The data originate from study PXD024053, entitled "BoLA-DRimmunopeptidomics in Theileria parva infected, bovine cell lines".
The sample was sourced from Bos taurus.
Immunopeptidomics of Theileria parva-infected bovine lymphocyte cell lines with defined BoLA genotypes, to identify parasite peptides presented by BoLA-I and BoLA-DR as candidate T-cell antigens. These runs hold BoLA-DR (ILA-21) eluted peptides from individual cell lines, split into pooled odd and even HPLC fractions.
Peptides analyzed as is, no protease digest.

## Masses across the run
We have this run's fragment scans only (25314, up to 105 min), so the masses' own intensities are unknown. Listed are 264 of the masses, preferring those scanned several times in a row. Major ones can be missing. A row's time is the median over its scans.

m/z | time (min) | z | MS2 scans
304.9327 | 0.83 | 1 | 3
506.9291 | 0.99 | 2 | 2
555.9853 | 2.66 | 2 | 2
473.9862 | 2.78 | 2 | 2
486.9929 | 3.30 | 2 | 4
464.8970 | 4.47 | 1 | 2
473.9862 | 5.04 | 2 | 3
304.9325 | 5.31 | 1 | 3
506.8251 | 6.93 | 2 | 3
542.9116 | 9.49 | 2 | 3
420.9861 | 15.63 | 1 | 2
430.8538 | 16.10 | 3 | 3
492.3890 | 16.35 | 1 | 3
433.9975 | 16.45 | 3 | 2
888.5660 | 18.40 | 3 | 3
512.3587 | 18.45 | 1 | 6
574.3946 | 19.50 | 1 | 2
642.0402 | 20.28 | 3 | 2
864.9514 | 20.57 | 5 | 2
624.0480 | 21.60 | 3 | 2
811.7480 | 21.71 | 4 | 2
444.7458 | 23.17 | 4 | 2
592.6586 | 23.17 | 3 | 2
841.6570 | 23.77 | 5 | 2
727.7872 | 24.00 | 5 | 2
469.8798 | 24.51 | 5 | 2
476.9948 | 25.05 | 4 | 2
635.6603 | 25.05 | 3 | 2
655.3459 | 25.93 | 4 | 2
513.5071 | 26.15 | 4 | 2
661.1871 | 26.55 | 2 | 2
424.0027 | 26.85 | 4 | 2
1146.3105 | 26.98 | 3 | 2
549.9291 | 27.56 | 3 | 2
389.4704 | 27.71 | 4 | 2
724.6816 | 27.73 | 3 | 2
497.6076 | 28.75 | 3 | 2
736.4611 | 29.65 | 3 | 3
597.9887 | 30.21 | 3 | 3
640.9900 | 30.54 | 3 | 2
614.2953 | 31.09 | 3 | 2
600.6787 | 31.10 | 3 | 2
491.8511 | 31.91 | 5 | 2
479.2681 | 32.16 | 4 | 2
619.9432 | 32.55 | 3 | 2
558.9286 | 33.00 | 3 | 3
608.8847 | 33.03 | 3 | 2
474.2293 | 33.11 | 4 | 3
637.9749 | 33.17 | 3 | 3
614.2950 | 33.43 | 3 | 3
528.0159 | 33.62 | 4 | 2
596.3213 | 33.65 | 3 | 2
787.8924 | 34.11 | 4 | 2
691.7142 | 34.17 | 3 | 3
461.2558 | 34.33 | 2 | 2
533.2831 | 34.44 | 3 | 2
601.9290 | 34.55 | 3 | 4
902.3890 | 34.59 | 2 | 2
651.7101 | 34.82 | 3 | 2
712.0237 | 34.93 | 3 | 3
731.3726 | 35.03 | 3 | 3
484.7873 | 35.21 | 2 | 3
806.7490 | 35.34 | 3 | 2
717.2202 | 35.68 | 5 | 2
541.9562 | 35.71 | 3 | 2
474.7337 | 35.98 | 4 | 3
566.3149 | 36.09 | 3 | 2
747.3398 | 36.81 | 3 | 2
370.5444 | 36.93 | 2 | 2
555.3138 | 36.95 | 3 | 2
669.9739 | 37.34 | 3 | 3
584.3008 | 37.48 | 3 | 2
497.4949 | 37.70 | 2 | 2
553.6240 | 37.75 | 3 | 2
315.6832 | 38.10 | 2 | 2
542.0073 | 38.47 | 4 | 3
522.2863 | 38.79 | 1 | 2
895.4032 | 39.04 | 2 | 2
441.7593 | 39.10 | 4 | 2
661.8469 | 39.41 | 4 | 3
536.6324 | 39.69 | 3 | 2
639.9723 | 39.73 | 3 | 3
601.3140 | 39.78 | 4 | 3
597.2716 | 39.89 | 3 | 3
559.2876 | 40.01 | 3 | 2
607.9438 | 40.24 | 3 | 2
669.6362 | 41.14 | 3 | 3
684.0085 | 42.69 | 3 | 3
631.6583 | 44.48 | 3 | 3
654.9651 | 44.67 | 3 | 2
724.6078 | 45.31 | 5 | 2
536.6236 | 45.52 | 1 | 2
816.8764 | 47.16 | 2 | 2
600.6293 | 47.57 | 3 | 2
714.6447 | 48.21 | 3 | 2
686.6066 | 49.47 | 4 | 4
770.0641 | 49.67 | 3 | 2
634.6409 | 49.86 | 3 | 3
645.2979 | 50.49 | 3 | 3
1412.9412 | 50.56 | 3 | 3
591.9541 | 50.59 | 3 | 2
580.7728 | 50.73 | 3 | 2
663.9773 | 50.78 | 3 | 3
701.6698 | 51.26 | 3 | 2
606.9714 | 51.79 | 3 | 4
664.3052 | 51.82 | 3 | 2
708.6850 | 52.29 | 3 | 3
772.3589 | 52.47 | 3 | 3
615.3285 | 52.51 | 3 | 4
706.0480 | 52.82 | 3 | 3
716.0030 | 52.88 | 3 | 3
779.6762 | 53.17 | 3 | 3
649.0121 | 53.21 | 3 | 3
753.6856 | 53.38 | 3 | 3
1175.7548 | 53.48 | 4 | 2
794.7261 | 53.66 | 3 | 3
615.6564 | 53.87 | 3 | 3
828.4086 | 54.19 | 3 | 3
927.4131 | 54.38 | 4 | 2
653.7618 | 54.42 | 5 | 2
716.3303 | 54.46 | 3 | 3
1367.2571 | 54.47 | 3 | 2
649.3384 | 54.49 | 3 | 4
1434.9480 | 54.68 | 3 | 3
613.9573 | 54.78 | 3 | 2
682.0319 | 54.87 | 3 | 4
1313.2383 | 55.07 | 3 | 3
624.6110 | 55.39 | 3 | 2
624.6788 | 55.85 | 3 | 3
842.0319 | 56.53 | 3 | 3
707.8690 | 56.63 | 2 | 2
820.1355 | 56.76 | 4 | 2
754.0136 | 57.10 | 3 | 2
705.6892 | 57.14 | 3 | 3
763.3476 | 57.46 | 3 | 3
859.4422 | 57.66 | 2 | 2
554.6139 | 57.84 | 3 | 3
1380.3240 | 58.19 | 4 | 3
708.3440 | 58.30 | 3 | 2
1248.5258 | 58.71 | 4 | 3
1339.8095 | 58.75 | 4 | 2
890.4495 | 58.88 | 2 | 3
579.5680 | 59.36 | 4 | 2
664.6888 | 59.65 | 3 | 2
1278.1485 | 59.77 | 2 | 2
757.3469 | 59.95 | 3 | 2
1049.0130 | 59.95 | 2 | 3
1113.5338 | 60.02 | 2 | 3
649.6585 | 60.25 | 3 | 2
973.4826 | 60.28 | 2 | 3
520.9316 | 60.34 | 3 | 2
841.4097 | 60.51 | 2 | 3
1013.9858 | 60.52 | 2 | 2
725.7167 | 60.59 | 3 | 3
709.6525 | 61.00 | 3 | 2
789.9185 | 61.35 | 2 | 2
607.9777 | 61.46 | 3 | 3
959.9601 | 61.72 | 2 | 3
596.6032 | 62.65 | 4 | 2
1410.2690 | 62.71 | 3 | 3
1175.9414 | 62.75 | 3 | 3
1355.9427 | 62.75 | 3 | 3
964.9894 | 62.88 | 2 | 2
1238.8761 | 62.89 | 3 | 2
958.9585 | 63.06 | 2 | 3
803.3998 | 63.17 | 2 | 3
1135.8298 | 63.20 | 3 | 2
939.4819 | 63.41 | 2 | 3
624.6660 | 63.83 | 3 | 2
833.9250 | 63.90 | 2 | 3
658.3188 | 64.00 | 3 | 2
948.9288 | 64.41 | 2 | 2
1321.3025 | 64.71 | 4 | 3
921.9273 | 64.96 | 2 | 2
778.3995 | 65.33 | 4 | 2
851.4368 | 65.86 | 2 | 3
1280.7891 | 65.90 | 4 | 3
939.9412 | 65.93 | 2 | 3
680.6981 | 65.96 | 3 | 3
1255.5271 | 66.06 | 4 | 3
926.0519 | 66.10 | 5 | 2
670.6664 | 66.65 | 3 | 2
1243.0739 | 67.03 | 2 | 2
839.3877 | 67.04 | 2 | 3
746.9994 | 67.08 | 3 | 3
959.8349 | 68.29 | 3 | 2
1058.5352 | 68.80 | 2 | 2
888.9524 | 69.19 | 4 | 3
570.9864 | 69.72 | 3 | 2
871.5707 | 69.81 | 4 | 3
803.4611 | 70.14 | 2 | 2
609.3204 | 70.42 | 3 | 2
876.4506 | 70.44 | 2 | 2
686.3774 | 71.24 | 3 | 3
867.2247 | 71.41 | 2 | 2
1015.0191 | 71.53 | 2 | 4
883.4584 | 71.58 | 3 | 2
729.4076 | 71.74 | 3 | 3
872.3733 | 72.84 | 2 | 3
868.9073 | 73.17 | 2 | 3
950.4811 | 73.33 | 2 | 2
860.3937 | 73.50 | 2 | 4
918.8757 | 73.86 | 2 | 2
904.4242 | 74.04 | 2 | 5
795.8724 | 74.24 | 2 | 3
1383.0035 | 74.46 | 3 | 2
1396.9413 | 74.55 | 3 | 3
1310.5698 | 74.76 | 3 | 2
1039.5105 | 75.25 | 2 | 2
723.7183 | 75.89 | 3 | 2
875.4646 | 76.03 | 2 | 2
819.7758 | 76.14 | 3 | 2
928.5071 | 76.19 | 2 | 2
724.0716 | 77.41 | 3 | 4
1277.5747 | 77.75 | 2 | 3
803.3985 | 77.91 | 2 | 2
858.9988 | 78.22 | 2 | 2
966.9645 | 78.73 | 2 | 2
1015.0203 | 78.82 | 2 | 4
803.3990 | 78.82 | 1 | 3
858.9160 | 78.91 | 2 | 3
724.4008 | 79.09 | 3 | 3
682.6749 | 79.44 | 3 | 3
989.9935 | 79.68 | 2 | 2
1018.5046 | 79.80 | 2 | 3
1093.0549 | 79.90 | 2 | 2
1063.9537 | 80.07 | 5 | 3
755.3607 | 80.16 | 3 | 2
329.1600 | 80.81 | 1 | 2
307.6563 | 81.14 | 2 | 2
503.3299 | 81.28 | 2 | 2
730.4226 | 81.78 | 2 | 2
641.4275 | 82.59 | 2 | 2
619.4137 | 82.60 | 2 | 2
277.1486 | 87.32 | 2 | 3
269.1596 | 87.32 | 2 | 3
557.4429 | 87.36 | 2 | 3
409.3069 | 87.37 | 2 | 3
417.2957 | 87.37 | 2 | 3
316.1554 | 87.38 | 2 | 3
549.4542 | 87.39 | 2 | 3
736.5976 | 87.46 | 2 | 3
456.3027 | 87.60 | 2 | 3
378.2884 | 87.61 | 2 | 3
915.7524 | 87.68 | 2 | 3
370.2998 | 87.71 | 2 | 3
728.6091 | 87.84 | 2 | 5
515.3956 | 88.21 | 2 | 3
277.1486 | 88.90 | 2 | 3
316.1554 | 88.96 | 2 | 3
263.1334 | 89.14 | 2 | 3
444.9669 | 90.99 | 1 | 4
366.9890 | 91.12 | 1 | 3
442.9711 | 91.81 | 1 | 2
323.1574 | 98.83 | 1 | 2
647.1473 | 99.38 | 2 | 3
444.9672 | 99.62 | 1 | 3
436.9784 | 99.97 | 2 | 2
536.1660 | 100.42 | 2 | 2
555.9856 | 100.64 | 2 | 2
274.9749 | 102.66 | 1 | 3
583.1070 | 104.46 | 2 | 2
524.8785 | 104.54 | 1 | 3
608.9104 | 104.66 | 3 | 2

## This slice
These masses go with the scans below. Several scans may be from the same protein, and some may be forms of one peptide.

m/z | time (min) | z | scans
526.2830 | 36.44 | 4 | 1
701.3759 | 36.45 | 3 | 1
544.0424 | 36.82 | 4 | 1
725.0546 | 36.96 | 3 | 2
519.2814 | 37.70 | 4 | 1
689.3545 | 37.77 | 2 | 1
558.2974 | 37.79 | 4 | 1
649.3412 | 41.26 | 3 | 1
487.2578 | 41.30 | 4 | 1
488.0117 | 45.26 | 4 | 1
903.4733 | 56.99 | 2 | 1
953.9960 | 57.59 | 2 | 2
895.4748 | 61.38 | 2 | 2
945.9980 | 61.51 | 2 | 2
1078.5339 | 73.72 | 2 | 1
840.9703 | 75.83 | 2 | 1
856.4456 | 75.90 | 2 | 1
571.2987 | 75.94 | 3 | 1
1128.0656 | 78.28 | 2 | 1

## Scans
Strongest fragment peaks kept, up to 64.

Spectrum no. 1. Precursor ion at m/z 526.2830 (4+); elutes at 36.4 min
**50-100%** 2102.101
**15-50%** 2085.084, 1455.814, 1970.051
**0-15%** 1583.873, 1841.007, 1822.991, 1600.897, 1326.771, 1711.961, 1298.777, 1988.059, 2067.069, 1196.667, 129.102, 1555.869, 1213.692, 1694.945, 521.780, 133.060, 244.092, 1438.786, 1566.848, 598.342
Marked peaks: {"y1": 133.060, "b10": 1213.692, "b11": 1326.771, "b12": 1455.814, "b13": 1583.873, "b14": 1711.961, "b15": 1841.007, "b16": 1970.051, "y2-H2O": 244.092, "b10-NH3": 1196.667, "b10-H2O^2+": 598.342, "b12-NH3": 1438.786, "b13-NH3": 1566.848, "b14-NH3": 1694.945, "b15-H2O": 1822.991, "a11": 1298.777, "a13": 1555.869, "prec-H2O^4+": 521.780, "prec": 2102.101}
Matches:
1. RRASWRIISSIEQKEEN | fairly high, 90%
From: 14-3-3 protein epsilon (YWHAE, P62261)

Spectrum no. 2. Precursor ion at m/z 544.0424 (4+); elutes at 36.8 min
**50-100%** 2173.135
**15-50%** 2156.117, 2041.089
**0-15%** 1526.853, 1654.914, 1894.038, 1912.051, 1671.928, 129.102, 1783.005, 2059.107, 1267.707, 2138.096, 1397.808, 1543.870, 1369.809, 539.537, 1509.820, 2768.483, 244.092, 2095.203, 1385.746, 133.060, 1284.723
Compared with scan 1, the neutral mass is about 71.04 Da heavier. The peaks in common include scan 1's y1. Moved by the same mass: scan 1's b10 to 1284.723 (b11 here), b11 to 1397.808 (b12 here), b12 to 1526.853 (b13 here), b13 to 1654.914 (b14 here), b14 to 1783.005 (b15 here).
Marked peaks: {"y1": 133.060, "b11": 1284.723, "b12": 1397.808, "b13": 1526.853, "b14": 1654.914, "b15": 1783.005, "b16": 1912.051, "b17": 2041.089, "y2-H2O": 244.092, "b11-NH3": 1267.707, "b13-NH3": 1509.820, "b16-H2O": 1894.038, "a12": 1369.809, "prec-H2O^4+": 539.537, "prec": 2173.135}
Matches:
1. ARRASWRIISSIEQKEEN | fairly high, 90%
From: 14-3-3 protein epsilon (YWHAE, P62261)

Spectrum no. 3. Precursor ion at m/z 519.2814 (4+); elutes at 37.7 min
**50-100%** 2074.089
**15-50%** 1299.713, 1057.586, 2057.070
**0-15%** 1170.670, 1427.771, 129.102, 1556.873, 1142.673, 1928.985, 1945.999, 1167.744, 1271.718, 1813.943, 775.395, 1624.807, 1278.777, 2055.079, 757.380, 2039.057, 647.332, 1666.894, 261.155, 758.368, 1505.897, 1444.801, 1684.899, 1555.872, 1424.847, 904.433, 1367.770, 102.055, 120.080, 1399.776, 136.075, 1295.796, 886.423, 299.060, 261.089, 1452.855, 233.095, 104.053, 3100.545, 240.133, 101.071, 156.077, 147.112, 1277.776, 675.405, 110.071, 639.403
Marked peaks: {"y1": 147.112, "y2": 261.155, "y5": 647.332, "y6": 775.395, "y7": 904.433, "b9": 1057.586, "b10": 1170.670, "b11": 1299.713, "b12": 1427.771, "b13": 1555.872, "b14": 1684.899, "b15": 1813.943, "y1-H2O": 129.102, "y6-H2O": 757.380, "y6-NH3": 758.368, "y7-H2O": 886.423, "b14-H2O": 1666.894, "a10": 1142.673, "a11": 1271.718, "a12": 1399.776, "prec": 2074.089, "immonium Q": 101.071, "immonium E": 102.055}
Matches:
1. RASWRIISSIEQKEENK | high, 99%
From: 14-3-3 protein epsilon (YWHAE, P62261)

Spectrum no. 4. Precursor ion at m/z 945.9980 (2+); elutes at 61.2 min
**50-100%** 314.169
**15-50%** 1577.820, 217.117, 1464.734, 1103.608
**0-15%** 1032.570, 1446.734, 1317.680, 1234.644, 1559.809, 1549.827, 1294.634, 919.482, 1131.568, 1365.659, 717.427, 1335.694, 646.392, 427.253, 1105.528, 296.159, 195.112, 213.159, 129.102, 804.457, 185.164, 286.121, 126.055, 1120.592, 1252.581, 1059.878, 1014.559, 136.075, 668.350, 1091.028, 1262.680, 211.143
Marked peaks: {"y2": 217.117, "y3": 314.169, "y4": 427.253, "b2": 213.159, "b6": 646.392, "b7": 717.427, "b8": 804.457, "b9": 919.482, "b10": 1032.570, "b11": 1103.608, "b12": 1234.644, "b13": 1335.694, "b13^2+": 668.350, "b14": 1464.734, "b15": 1577.820, "y3-H2O": 296.159, "b10-H2O": 1014.559, "b13-H2O": 1317.680, "b14-H2O": 1446.734, "b15-H2O": 1559.809, "a2": 185.164, "a15": 1549.827, "internal PP": 195.112, "internal LP": 211.143, "immonium Y": 136.075}
Matches:
1. LVAYKAASDIAMTELPPT | high, 99%
From: 14-3-3 protein epsilon (YWHAE, P62261)

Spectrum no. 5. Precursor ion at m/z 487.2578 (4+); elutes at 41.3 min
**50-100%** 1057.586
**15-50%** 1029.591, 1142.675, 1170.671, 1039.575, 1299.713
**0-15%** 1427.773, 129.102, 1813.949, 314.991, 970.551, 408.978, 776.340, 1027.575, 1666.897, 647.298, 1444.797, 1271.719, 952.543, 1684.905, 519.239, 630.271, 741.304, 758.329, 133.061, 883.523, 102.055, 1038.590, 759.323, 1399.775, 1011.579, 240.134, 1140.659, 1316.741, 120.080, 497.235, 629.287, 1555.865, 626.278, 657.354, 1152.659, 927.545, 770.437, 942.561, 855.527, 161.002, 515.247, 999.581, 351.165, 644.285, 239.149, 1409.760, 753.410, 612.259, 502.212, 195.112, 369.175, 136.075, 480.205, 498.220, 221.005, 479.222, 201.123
Against scan 3, the neutral mass is about 128.09 Da lighter. The peaks in common include scan 3's b9, b10, b11, b12, b13, b14 and b15. Shifted by that mass: scan 3's y2 to 133.061 (y1 here), y5 to 519.239 (y4 here), y6 to 647.298 (y5 here), y7 to 776.340 (y6 here).
Marked peaks: {"y1": 133.061, "y4": 519.239, "y5": 647.298, "y6": 776.340, "b5": 657.354, "b6": 770.437, "b7": 883.523, "b8": 970.551, "b9": 1057.586, "b10": 1170.671, "b11": 1299.713, "b12": 1427.773, "b13": 1555.865, "b14": 1684.905, "b15": 1813.949, "y4-NH3": 502.212, "y5-H2O": 629.287, "y5-NH3": 630.271, "y6-H2O": 758.329, "b6-NH3": 753.410, "b8-H2O": 952.543, "b9-H2O": 1039.575, "b10-H2O": 1152.659, "b12-H2O": 1409.760, "b14-H2O": 1666.897, "a7": 855.527, "a8": 942.561, "a9": 1029.591, "a10": 1142.675, "a11": 1271.719, "a12": 1399.775, "internal IS": 201.123, "internal EQKE": 515.247, "immonium E": 102.055}
Matches:
1. RASWRIISSIEQKEEN | high, 99%
From: 14-3-3 protein epsilon (YWHAE, P62261)

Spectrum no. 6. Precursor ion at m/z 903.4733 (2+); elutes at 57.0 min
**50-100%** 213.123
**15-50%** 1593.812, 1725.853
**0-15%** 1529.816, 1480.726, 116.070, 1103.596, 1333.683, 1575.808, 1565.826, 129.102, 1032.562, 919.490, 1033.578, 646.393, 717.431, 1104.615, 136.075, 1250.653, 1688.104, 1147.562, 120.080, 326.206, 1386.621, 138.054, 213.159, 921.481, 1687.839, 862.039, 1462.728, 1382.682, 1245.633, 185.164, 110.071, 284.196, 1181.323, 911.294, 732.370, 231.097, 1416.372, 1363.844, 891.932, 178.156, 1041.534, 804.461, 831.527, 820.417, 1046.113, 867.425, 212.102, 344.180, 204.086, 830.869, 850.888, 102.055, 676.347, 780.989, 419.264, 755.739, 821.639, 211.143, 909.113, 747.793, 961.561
Against scan 4, this peptide measures about 85.05 Da lighter. Recurring here: scan 4's b2, b6, b7, b8, b9, b10 and b11. Moved by the same mass: scan 4's b13 to 1250.653 (b12 here).
Marked peaks: {"y1": 116.070, "y2": 213.123, "y3": 326.206, "b2": 213.159, "b3": 284.196, "b6": 646.393, "b7": 717.431, "b8": 804.461, "b9": 919.490, "b10": 1032.562, "b11": 1103.596, "b12": 1250.653, "b13^2+": 676.347, "b14": 1480.726, "b15": 1593.812, "b13-H2O": 1333.683, "b14-H2O": 1462.728, "b15-CH4SO": 1529.816, "b15-H2O": 1575.808, "a2": 185.164, "a15": 1565.826, "internal LP": 211.143, "internal TE": 231.097, "internal TEL": 344.180, "immonium E": 102.055, "immonium Y": 136.075}
Matches:
1. LVAYKAASDIAM[Oxidation]TELPP | high, 99%
From: 14-3-3 protein epsilon (YWHAE, P62261)

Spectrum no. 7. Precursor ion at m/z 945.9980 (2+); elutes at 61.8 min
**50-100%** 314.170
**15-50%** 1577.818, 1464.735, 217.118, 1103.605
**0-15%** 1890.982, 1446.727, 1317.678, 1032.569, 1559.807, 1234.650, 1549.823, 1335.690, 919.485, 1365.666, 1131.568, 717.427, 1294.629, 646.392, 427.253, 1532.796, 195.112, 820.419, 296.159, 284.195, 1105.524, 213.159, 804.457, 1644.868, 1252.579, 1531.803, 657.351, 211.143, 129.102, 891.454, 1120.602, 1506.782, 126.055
The same precursor as scan 4. Recurring here: scan 4's b11, b12, b13, b14, b15, y2, y3 and y4.
Marked peaks: {"y2": 217.118, "y3": 314.170, "y4": 427.253, "b2": 213.159, "b3": 284.195, "b6": 646.392, "b7": 717.427, "b8": 804.457, "b9": 919.485, "b10": 1032.569, "b11": 1103.605, "b12": 1234.650, "b13": 1335.690, "b14": 1464.735, "b15": 1577.818, "y3-H2O": 296.159, "b13-H2O": 1317.678, "b14-H2O": 1446.727, "b15-H2O": 1559.807, "a15": 1549.823, "prec": 1890.982, "internal PP": 195.112, "internal LP": 211.143}
Matches:
1. LVAYKAASDIAMTELPPT | high, 99%
From: 14-3-3 protein epsilon (YWHAE, P62261)

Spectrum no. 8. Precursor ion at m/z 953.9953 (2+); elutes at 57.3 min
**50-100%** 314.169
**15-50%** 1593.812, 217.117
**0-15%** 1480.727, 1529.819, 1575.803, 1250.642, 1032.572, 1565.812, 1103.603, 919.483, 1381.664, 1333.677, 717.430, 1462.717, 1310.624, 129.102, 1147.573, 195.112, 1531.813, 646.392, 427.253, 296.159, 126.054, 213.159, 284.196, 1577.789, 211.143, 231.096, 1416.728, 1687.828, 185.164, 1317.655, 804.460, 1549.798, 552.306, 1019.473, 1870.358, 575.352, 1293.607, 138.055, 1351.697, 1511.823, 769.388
Against scan 4, this peptide measures about 15.99 Da heavier. Recurring here: that scan's b7, b8, b9, b10, b11, y2, y3 and y4. Moved by the same mass: scan 4's b12 to 1250.642, b13 to 1351.697, b14 to 1480.727, b15 to 1593.812.
Marked peaks: {"y2": 217.117, "y3": 314.169, "y4": 427.253, "b2": 213.159, "b3": 284.196, "b5": 575.352, "b6": 646.392, "b7": 717.430, "b8": 804.460, "b9": 919.483, "b10": 1032.572, "b11": 1103.603, "b11^2+": 552.306, "b12": 1250.642, "b13": 1351.697, "b14": 1480.727, "b15": 1593.812, "y3-H2O": 296.159, "b13-H2O": 1333.677, "b14-CH4SO": 1416.728, "b14-H2O": 1462.717, "b15-CH4SO": 1529.819, "b15-H2O": 1575.803, "a2": 185.164, "a15": 1565.812, "internal PP": 195.112, "internal LP": 211.143, "internal TE": 231.096}
Matches:
1. LVAYKAASDIAM[Oxidation]TELPPT | high, 99%
From: 14-3-3 protein epsilon (YWHAE, P62261)

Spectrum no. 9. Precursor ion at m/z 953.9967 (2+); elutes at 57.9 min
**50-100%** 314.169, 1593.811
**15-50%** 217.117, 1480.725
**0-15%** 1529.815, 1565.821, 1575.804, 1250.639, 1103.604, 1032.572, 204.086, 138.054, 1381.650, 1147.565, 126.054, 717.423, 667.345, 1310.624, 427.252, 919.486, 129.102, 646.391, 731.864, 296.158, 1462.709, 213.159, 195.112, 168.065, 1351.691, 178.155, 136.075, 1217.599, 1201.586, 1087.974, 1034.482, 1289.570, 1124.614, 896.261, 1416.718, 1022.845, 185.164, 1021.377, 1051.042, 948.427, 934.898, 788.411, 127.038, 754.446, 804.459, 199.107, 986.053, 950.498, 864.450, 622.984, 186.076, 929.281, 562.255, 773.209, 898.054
Same precursor as scan 8. Shared peaks include that scan's b11, b12, b13, b14, b15, y2, y3 and y4.
Marked peaks: {"y2": 217.117, "y3": 314.169, "y4": 427.252, "b2": 213.159, "b6": 646.391, "b7": 717.423, "b8": 804.459, "b9": 919.486, "b10": 1032.572, "b11": 1103.604, "b12": 1250.639, "b13": 1351.691, "b14": 1480.725, "b15": 1593.811, "y2-H2O": 199.107, "y3-H2O": 296.158, "b13-H2O^2+": 667.345, "b14-H2O": 1462.709, "b14-H2O^2+": 731.864, "b15-CH4SO": 1529.815, "b15-H2O": 1575.804, "b15-H2O^2+": 788.411, "a2": 185.164, "a15": 1565.821, "internal PP": 195.112, "immonium Y": 136.075}
Matches:
1. LVAYKAASDIAM[Oxidation]TELPPT | high, 99%
From: 14-3-3 protein epsilon (YWHAE, P62261)

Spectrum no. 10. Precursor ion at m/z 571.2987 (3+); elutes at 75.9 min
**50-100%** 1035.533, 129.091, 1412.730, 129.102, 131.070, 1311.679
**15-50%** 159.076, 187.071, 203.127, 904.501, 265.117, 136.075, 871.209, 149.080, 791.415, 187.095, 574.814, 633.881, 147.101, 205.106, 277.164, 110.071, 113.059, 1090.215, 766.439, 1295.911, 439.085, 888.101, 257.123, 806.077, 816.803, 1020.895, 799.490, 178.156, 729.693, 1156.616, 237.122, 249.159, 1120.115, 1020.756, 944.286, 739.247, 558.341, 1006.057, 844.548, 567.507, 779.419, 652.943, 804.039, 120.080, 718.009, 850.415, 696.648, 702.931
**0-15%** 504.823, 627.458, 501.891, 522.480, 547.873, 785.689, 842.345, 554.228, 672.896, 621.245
Marked peaks: {"y2": 257.123, "y7": 791.415, "y8": 904.501, "y9": 1035.533, "y10^2+": 574.814, "y11": 1311.679, "y12": 1412.730, "b2": 187.071, "a2": 159.076, "immonium H": 110.071, "immonium Y": 136.075}
Matches:
1. DALTYIMLANHLVHT | high, 99%
From: 1,4-alpha-glucan-branching enzyme (GBE1, A0A3Q1MPG8)

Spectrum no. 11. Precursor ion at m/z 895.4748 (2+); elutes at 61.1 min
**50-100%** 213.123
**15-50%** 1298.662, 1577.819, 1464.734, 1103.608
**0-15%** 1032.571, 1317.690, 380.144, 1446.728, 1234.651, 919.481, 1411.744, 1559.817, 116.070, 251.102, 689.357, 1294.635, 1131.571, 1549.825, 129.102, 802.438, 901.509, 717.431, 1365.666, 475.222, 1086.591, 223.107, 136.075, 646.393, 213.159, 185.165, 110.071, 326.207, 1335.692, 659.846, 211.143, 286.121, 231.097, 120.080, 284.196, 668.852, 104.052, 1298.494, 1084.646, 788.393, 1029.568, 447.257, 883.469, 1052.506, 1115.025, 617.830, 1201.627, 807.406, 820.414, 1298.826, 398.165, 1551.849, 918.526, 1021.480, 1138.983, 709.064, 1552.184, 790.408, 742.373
Compared with scan 6, this peptide measures about 16.00 Da lighter. The peaks in common include that scan's b6, b7, b9, b10, b11, y1, y2 and y3. Shifted by that mass: scan 6's b12 to 1234.651, b14 to 1464.734, b15 to 1577.819.
Marked peaks: {"y1": 116.070, "y2": 213.123, "y3": 326.207, "b2": 213.159, "b3": 284.196, "b4": 447.257, "b6": 646.393, "b7": 717.431, "b9": 919.481, "b10": 1032.571, "b11": 1103.608, "b12": 1234.651, "b12^2+": 617.830, "b13": 1335.692, "b14": 1464.734, "b15": 1577.819, "b11-NH3": 1086.591, "b13-H2O": 1317.690, "b14-H2O": 1446.728, "b15-H2O": 1559.817, "a2": 185.165, "a15": 1549.825, "internal LP": 211.143, "internal TE": 231.097, "internal MTEL": 475.222, "immonium M": 104.052, "immonium Y": 136.075}
Matches:
1. LVAYKAASDIAMTELPP | high, 99%
From: 14-3-3 protein epsilon (YWHAE, P62261)

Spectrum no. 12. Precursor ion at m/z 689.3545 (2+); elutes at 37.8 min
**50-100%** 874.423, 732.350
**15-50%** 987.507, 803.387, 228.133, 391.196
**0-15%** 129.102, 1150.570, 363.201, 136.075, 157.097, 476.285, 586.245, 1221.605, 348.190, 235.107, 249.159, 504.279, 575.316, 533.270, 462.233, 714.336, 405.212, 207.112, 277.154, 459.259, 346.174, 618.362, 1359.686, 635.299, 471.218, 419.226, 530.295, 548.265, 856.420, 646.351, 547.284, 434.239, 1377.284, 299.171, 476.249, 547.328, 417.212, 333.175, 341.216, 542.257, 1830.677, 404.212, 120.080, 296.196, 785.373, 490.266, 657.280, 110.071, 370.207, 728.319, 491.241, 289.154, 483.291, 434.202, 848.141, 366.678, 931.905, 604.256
Marked peaks: {"y3": 333.175, "y4": 404.212, "y5": 491.241, "y6": 548.265, "y7": 635.299, "y8": 732.350, "y8^2+": 366.678, "y9": 803.387, "y10": 874.423, "y11": 987.507, "y12": 1150.570, "y13": 1221.605, "b2": 157.097, "b3": 228.133, "b4": 391.196, "b5": 504.279, "b6": 575.316, "b7": 646.351, "y8-H2O": 714.336, "y9-H2O": 785.373, "y10-H2O": 856.420, "a2": 129.102, "a4": 363.201, "a5": 476.285, "a7": 618.362, "internal AY-CO": 207.112, "internal AY": 235.107, "internal YI-CO": 249.159, "internal YI": 277.154, "internal AYI": 348.190, "internal AYIA": 419.226, "internal PSGSAA": 471.218, "immonium Y": 136.075}
Matches:
1. GVAYIAAPSGSAADK | high, 99%
From: Bifunctional purine biosynthesis protein ATIC (ATIC, Q0VCK0)

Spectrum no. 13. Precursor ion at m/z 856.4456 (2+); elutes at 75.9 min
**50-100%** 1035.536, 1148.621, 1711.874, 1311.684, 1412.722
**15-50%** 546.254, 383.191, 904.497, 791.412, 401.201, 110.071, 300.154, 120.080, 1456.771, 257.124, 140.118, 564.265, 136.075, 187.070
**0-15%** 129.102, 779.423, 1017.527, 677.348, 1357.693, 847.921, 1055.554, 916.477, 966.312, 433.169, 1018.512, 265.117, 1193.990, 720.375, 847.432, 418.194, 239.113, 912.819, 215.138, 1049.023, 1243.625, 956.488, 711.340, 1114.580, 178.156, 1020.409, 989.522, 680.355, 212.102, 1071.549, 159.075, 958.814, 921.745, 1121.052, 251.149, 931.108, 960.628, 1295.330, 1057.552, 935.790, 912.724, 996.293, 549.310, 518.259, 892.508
The same neutral mass as scan 10, in a different charge state and at about the same time. Recurring here: scan 10's b2, y2, y7, y8, y9, y11 and y12.
Marked peaks: {"y2": 257.124, "y6": 720.375, "y7": 791.412, "y8": 904.497, "y9": 1035.536, "y10": 1148.621, "y11": 1311.684, "y12": 1412.722, "b2": 187.070, "b3": 300.154, "b4": 401.201, "b5": 564.265, "b6": 677.348, "y2-H2O": 239.113, "y9-H2O": 1017.527, "y9-NH3": 1018.512, "b4-H2O": 383.191, "b5-H2O": 546.254, "a2": 159.075, "prec-H2O^2+": 847.432, "prec-NH3^2+": 847.921, "prec": 1711.874, "internal LT": 215.138, "internal HL": 251.149, "internal TY": 265.117, "immonium H": 110.071, "immonium Y": 136.075}
Matches:
1. DALTYIMLANHLVHT | high, 99%
From: 1,4-alpha-glucan-branching enzyme (GBE1, A0A3Q1MPG8)

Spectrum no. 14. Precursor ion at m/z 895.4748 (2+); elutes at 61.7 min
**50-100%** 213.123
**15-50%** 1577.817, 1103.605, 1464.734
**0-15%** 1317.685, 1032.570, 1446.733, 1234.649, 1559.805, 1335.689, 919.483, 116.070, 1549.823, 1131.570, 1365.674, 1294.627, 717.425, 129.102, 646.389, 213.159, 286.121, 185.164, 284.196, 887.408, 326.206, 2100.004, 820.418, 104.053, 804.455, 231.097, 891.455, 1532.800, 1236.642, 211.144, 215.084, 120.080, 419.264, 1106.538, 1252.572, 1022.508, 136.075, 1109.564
The same precursor as scan 11. Shared peaks include scan 11's b11, b12, b13, b14, b15, y1, y2 and y3.
Marked peaks: {"y1": 116.070, "y2": 213.123, "y3": 326.206, "b2": 213.159, "b3": 284.196, "b6": 646.389, "b7": 717.425, "b8": 804.455, "b9": 919.483, "b10": 1032.570, "b11": 1103.605, "b12": 1234.649, "b13": 1335.689, "b14": 1464.734, "b15": 1577.817, "b13-H2O": 1317.685, "b14-H2O": 1446.733, "b15-H2O": 1559.805, "a2": 185.164, "a15": 1549.823, "internal LP": 211.144, "internal TE": 231.097, "immonium M": 104.053, "immonium Y": 136.075}
Matches:
1. LVAYKAASDIAMTELPP | high, 99%
From: 14-3-3 protein epsilon (YWHAE, P62261)

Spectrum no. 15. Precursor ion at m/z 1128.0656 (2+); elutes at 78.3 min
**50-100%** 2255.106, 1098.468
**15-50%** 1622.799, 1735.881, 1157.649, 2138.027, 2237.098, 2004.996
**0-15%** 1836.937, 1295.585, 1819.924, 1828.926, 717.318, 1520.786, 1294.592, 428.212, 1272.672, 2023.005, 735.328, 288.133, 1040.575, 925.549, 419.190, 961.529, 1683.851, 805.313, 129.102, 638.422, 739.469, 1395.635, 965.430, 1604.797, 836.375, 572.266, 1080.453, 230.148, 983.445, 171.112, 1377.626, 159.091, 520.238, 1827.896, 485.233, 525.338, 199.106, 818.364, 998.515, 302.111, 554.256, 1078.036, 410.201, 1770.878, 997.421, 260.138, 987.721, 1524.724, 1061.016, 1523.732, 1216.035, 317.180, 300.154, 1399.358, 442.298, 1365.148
Marked peaks: {"y3": 419.190, "y4": 520.238, "y8": 961.529, "y10": 1157.649, "y11": 1272.672, "y13": 1520.786, "y14": 1683.851, "y15": 1770.878, "y16": 1827.896, "b2": 199.106, "b3": 300.154, "b4": 428.212, "b5": 485.233, "b6": 572.266, "b7": 735.328, "b8": 836.375, "b9": 983.445, "b10": 1098.468, "b12": 1294.592, "b13": 1395.635, "b14": 1523.732, "b15": 1622.799, "b16": 1735.881, "b17": 1836.937, "b18": 2023.005, "b19": 2138.027, "b4-H2O": 410.201, "b6-H2O": 554.256, "b7-H2O": 717.318, "b8-H2O": 818.364, "b9-H2O": 965.430, "b10-H2O": 1080.453, "b13-H2O": 1377.626, "b15-H2O": 1604.797, "b18-H2O": 2004.996, "b19-NH3^2+": 1061.016, "a2": 171.112, "prec": 2255.106, "internal TK": 230.148, "internal TW-CO": 260.138, "internal TW": 288.133, "internal WD": 302.111, "internal TKVL": 442.298, "internal PVTKV": 525.338, "internal PVTKVL": 638.422, "immonium W": 159.091, "b12 isotope": 1295.585, "b14 isotope": 1524.724}
Matches:
1. TPTQGSYTFDPVTKVLTWDV | medium, 75%
2. PTTQGSYTFDPVTKVLTWDV | very low, 25%
From: AP-3 complex subunit mu-1 (AP3M1, Q24K11), if the peptide is right

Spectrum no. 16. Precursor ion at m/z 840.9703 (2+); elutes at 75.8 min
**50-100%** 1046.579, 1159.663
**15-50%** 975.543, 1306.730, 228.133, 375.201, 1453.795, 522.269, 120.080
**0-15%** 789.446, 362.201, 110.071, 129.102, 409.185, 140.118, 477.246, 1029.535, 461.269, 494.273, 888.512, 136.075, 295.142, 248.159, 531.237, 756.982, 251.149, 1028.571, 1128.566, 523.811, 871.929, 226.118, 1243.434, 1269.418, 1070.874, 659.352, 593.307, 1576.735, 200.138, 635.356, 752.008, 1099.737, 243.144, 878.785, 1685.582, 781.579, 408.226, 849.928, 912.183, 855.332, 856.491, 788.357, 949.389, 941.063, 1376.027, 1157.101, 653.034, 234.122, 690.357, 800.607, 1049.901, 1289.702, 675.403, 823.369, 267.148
Marked peaks: {"y2": 248.159, "y3": 362.201, "y4": 461.269, "y6": 675.403, "y7": 789.446, "y8": 888.512, "y9": 975.543, "y10": 1046.579, "y11": 1159.663, "y12": 1306.730, "y13": 1453.795, "b2": 228.133, "b3": 375.201, "b4": 522.269, "b5": 635.356, "y10-H2O": 1028.571, "y12-NH3": 1289.702, "a2": 200.138, "a4": 494.273, "internal NK": 243.144, "internal FF-CO": 267.148, "internal FF": 295.142, "internal FFI": 408.226, "internal NFF": 409.185, "immonium F": 120.080}
Matches:
1. INFFIASVNTLVNKT | high, 99%
From: ADP ribosylation factor interacting protein 1 (ARFIP1, F1MAV2)

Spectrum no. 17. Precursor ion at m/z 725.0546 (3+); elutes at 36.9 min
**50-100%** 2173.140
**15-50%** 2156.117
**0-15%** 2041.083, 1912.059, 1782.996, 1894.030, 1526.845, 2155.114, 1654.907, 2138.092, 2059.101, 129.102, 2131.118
The same neutral mass as scan 2, in a different charge state and at about the same time. The peaks in common include that scan's b13, b14, b15, b16 and b17.
Marked peaks: {"b13": 1526.845, "b14": 1654.907, "b15": 1782.996, "b16": 1912.059, "b17": 2041.083, "b16-H2O": 1894.030, "prec": 2173.140}
Matches:
1. ARRASWRIISSIEQKEEN | fairly high, 90%
From: 14-3-3 protein epsilon (YWHAE, P62261)

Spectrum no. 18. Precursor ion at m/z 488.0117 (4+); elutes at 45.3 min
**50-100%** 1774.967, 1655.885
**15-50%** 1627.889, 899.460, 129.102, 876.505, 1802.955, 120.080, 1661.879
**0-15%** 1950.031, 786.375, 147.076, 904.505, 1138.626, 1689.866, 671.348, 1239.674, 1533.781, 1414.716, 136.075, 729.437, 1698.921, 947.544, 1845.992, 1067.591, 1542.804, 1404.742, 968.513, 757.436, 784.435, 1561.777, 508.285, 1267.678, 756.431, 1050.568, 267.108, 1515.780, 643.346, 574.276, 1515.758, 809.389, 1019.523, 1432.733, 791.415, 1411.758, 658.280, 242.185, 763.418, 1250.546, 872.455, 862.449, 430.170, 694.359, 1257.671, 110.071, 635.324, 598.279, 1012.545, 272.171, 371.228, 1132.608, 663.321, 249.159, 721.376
Marked peaks: {"y2": 147.076, "y6": 694.359, "y7": 809.389, "y9": 1050.568, "y12^2+": 721.376, "b2": 242.185, "b3": 371.228, "b4": 508.285, "b5": 671.348, "b6": 784.435, "b7": 899.460, "b8": 1012.545, "b11": 1411.758, "b13": 1655.885, "b14": 1802.955, "y13-NH3": 1561.777, "a13": 1627.889, "a14": 1774.967, "internal EHY": 430.170, "immonium H": 110.071, "immonium F": 120.080, "immonium Y": 136.075}
Matches:
1. LKEHYIDLKDRPFFAG | high, 98%
From: Nucleoside diphosphate kinase A 1 (NME1-1, P52174) (or a close relative)

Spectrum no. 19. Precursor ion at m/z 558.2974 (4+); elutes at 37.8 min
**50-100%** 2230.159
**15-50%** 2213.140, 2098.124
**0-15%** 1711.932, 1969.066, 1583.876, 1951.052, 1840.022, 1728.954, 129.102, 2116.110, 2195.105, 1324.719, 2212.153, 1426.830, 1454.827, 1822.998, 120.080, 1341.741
Compared with scan 17, the neutral mass is about 57.02 Da heavier. Moved by the same mass: that scan's b13 to 1583.876 (b14 here), b14 to 1711.932 (b15 here), b15 to 1840.022 (b16 here), b16 to 1969.066 (b17 here), b17 to 2098.124 (b18 here).
Marked peaks: {"b12": 1341.741, "b13": 1454.827, "b14": 1583.876, "b15": 1711.932, "b16": 1840.022, "b17": 1969.066, "b18": 2098.124, "b12-NH3": 1324.719, "b16-NH3": 1822.998, "b17-H2O": 1951.052, "a13": 1426.830, "prec": 2230.159}
Matches:
1. GARRASWRIISSIEQKEEN | fairly high, 90%
From: 14-3-3 protein epsilon (YWHAE, P62261)

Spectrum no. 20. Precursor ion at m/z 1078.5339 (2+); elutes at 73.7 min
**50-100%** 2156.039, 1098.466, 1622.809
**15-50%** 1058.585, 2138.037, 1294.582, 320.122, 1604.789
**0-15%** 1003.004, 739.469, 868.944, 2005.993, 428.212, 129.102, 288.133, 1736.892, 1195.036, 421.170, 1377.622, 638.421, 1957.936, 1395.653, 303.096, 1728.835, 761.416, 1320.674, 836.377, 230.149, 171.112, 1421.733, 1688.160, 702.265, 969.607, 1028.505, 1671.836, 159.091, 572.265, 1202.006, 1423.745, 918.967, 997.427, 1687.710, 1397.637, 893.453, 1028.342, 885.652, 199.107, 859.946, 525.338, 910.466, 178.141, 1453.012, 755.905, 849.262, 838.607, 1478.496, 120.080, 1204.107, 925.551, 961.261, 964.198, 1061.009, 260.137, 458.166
Marked peaks: {"y2": 320.122, "y3": 421.170, "y6": 761.416, "y9": 1058.585, "y11": 1320.674, "y12": 1421.733, "y14": 1671.836, "y15": 1728.835, "y17": 1957.936, "b2": 199.107, "b4": 428.212, "b6": 572.265, "b8": 836.377, "b10": 1098.466, "b12": 1294.582, "b13": 1395.653, "b15": 1622.809, "b17^2+": 918.967, "b13-H2O": 1377.622, "b15-H2O": 1604.789, "b17-NH3^2+": 910.466, "b18-NH3": 2005.993, "b18-H2O^2+": 1003.004, "a2": 171.112, "prec": 2156.039, "internal TK": 230.149, "internal TW-CO": 260.137, "internal TW": 288.133, "internal PVTKV": 525.338, "internal PVTKVL": 638.421, "immonium F": 120.080, "immonium W": 159.091}
Matches:
1. TPTQGSYTFDPVTKVLTWD | high, 98%
From: AP-3 complex subunit mu-1 (AP3M1, Q24K11)

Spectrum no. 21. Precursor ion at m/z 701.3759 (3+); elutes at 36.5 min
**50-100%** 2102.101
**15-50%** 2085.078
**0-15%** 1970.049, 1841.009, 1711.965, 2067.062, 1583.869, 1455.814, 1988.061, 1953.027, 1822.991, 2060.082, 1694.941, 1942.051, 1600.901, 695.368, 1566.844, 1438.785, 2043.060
The same neutral mass as scan 1, in a different charge state and at about the same time. Recurring here: scan 1's b12, b13, b14, b15 and b16.
Marked peaks: {"b12": 1455.814, "b13": 1583.869, "b14": 1711.965, "b15": 1841.009, "b16": 1970.049, "b12-NH3": 1438.785, "b13-NH3": 1566.844, "b14-NH3": 1694.941, "b15-H2O": 1822.991, "b16-NH3": 1953.027, "a16": 1942.051, "prec-H2O^3+": 695.368, "prec": 2102.101}
Matches:
1. RRASWRIISSIEQKEEN | fairly high, 90%
From: 14-3-3 protein epsilon (YWHAE, P62261)

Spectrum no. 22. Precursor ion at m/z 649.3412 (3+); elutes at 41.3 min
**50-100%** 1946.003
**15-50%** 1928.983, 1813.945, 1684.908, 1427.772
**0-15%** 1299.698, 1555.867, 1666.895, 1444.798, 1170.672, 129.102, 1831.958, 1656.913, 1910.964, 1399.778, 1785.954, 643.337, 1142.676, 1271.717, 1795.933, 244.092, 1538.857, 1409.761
Same neutral mass as scan 5, in a different charge state and at about the same time. Shared peaks include scan 5's b10, b12, b13, b14 and b15.
Marked peaks: {"b10": 1170.672, "b12": 1427.772, "b13": 1555.867, "b14": 1684.908, "b15": 1813.945, "y2-H2O": 244.092, "b12-H2O": 1409.761, "b14-H2O": 1666.895, "b15-H2O": 1795.933, "a10": 1142.676, "a12": 1399.778, "a14": 1656.913, "a15": 1785.954, "prec-H2O^3+": 643.337, "prec": 1946.003}
Matches:
1. RASWRIISSIEQKEEN | fairly high, 90%
From: 14-3-3 protein epsilon (YWHAE, P62261)

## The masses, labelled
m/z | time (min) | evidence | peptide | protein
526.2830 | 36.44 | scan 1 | RRASWRIISSIEQKEEN | YWHAE
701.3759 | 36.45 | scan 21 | RRASWRIISSIEQKEEN | YWHAE
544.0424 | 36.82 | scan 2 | ARRASWRIISSIEQKEEN | YWHAE
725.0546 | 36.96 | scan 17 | ARRASWRIISSIEQKEEN | YWHAE
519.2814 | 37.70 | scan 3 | RASWRIISSIEQKEENK | YWHAE
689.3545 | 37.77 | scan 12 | GVAYIAAPSGSAADK | ATIC
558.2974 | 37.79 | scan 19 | GARRASWRIISSIEQKEEN | YWHAE
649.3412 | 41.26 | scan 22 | RASWRIISSIEQKEEN | YWHAE
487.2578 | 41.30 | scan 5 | RASWRIISSIEQKEEN | YWHAE
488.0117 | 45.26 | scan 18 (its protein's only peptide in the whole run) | LKEHYIDLKDRPFFAG | NME1-1 (or a close relative) (rests on one peptide)
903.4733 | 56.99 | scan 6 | LVAYKAASDIAM[Oxidation]TELPP | YWHAE
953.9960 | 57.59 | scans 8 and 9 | LVAYKAASDIAM[Oxidation]TELPPT | YWHAE
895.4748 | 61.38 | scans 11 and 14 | LVAYKAASDIAMTELPP | YWHAE
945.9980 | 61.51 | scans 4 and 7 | LVAYKAASDIAMTELPPT | YWHAE
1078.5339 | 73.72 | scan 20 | TPTQGSYTFDPVTKVLTWD | AP3M1
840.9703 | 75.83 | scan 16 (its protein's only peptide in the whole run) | INFFIASVNTLVNKT | ARFIP1 (rests on one peptide)
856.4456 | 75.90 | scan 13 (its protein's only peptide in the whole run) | DALTYIMLANHLVHT | GBE1 (rests on one peptide)
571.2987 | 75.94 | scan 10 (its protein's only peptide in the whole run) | DALTYIMLANHLVHT | GBE1 (rests on one peptide)
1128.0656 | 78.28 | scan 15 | TPTQGSYTFDPVTKVLTWDV (uncertain) | AP3M1, if the peptide is right

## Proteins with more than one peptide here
- Scans 1, 2, 3, 4, 5, 6, 7, 8, 9, 11, 14, 17, 19, 21 and 22: 7 peptides of 14-3-3 protein epsilon (YWHAE, P62261). These scans cover residues 54-73 and 149-166 of its 255 residues.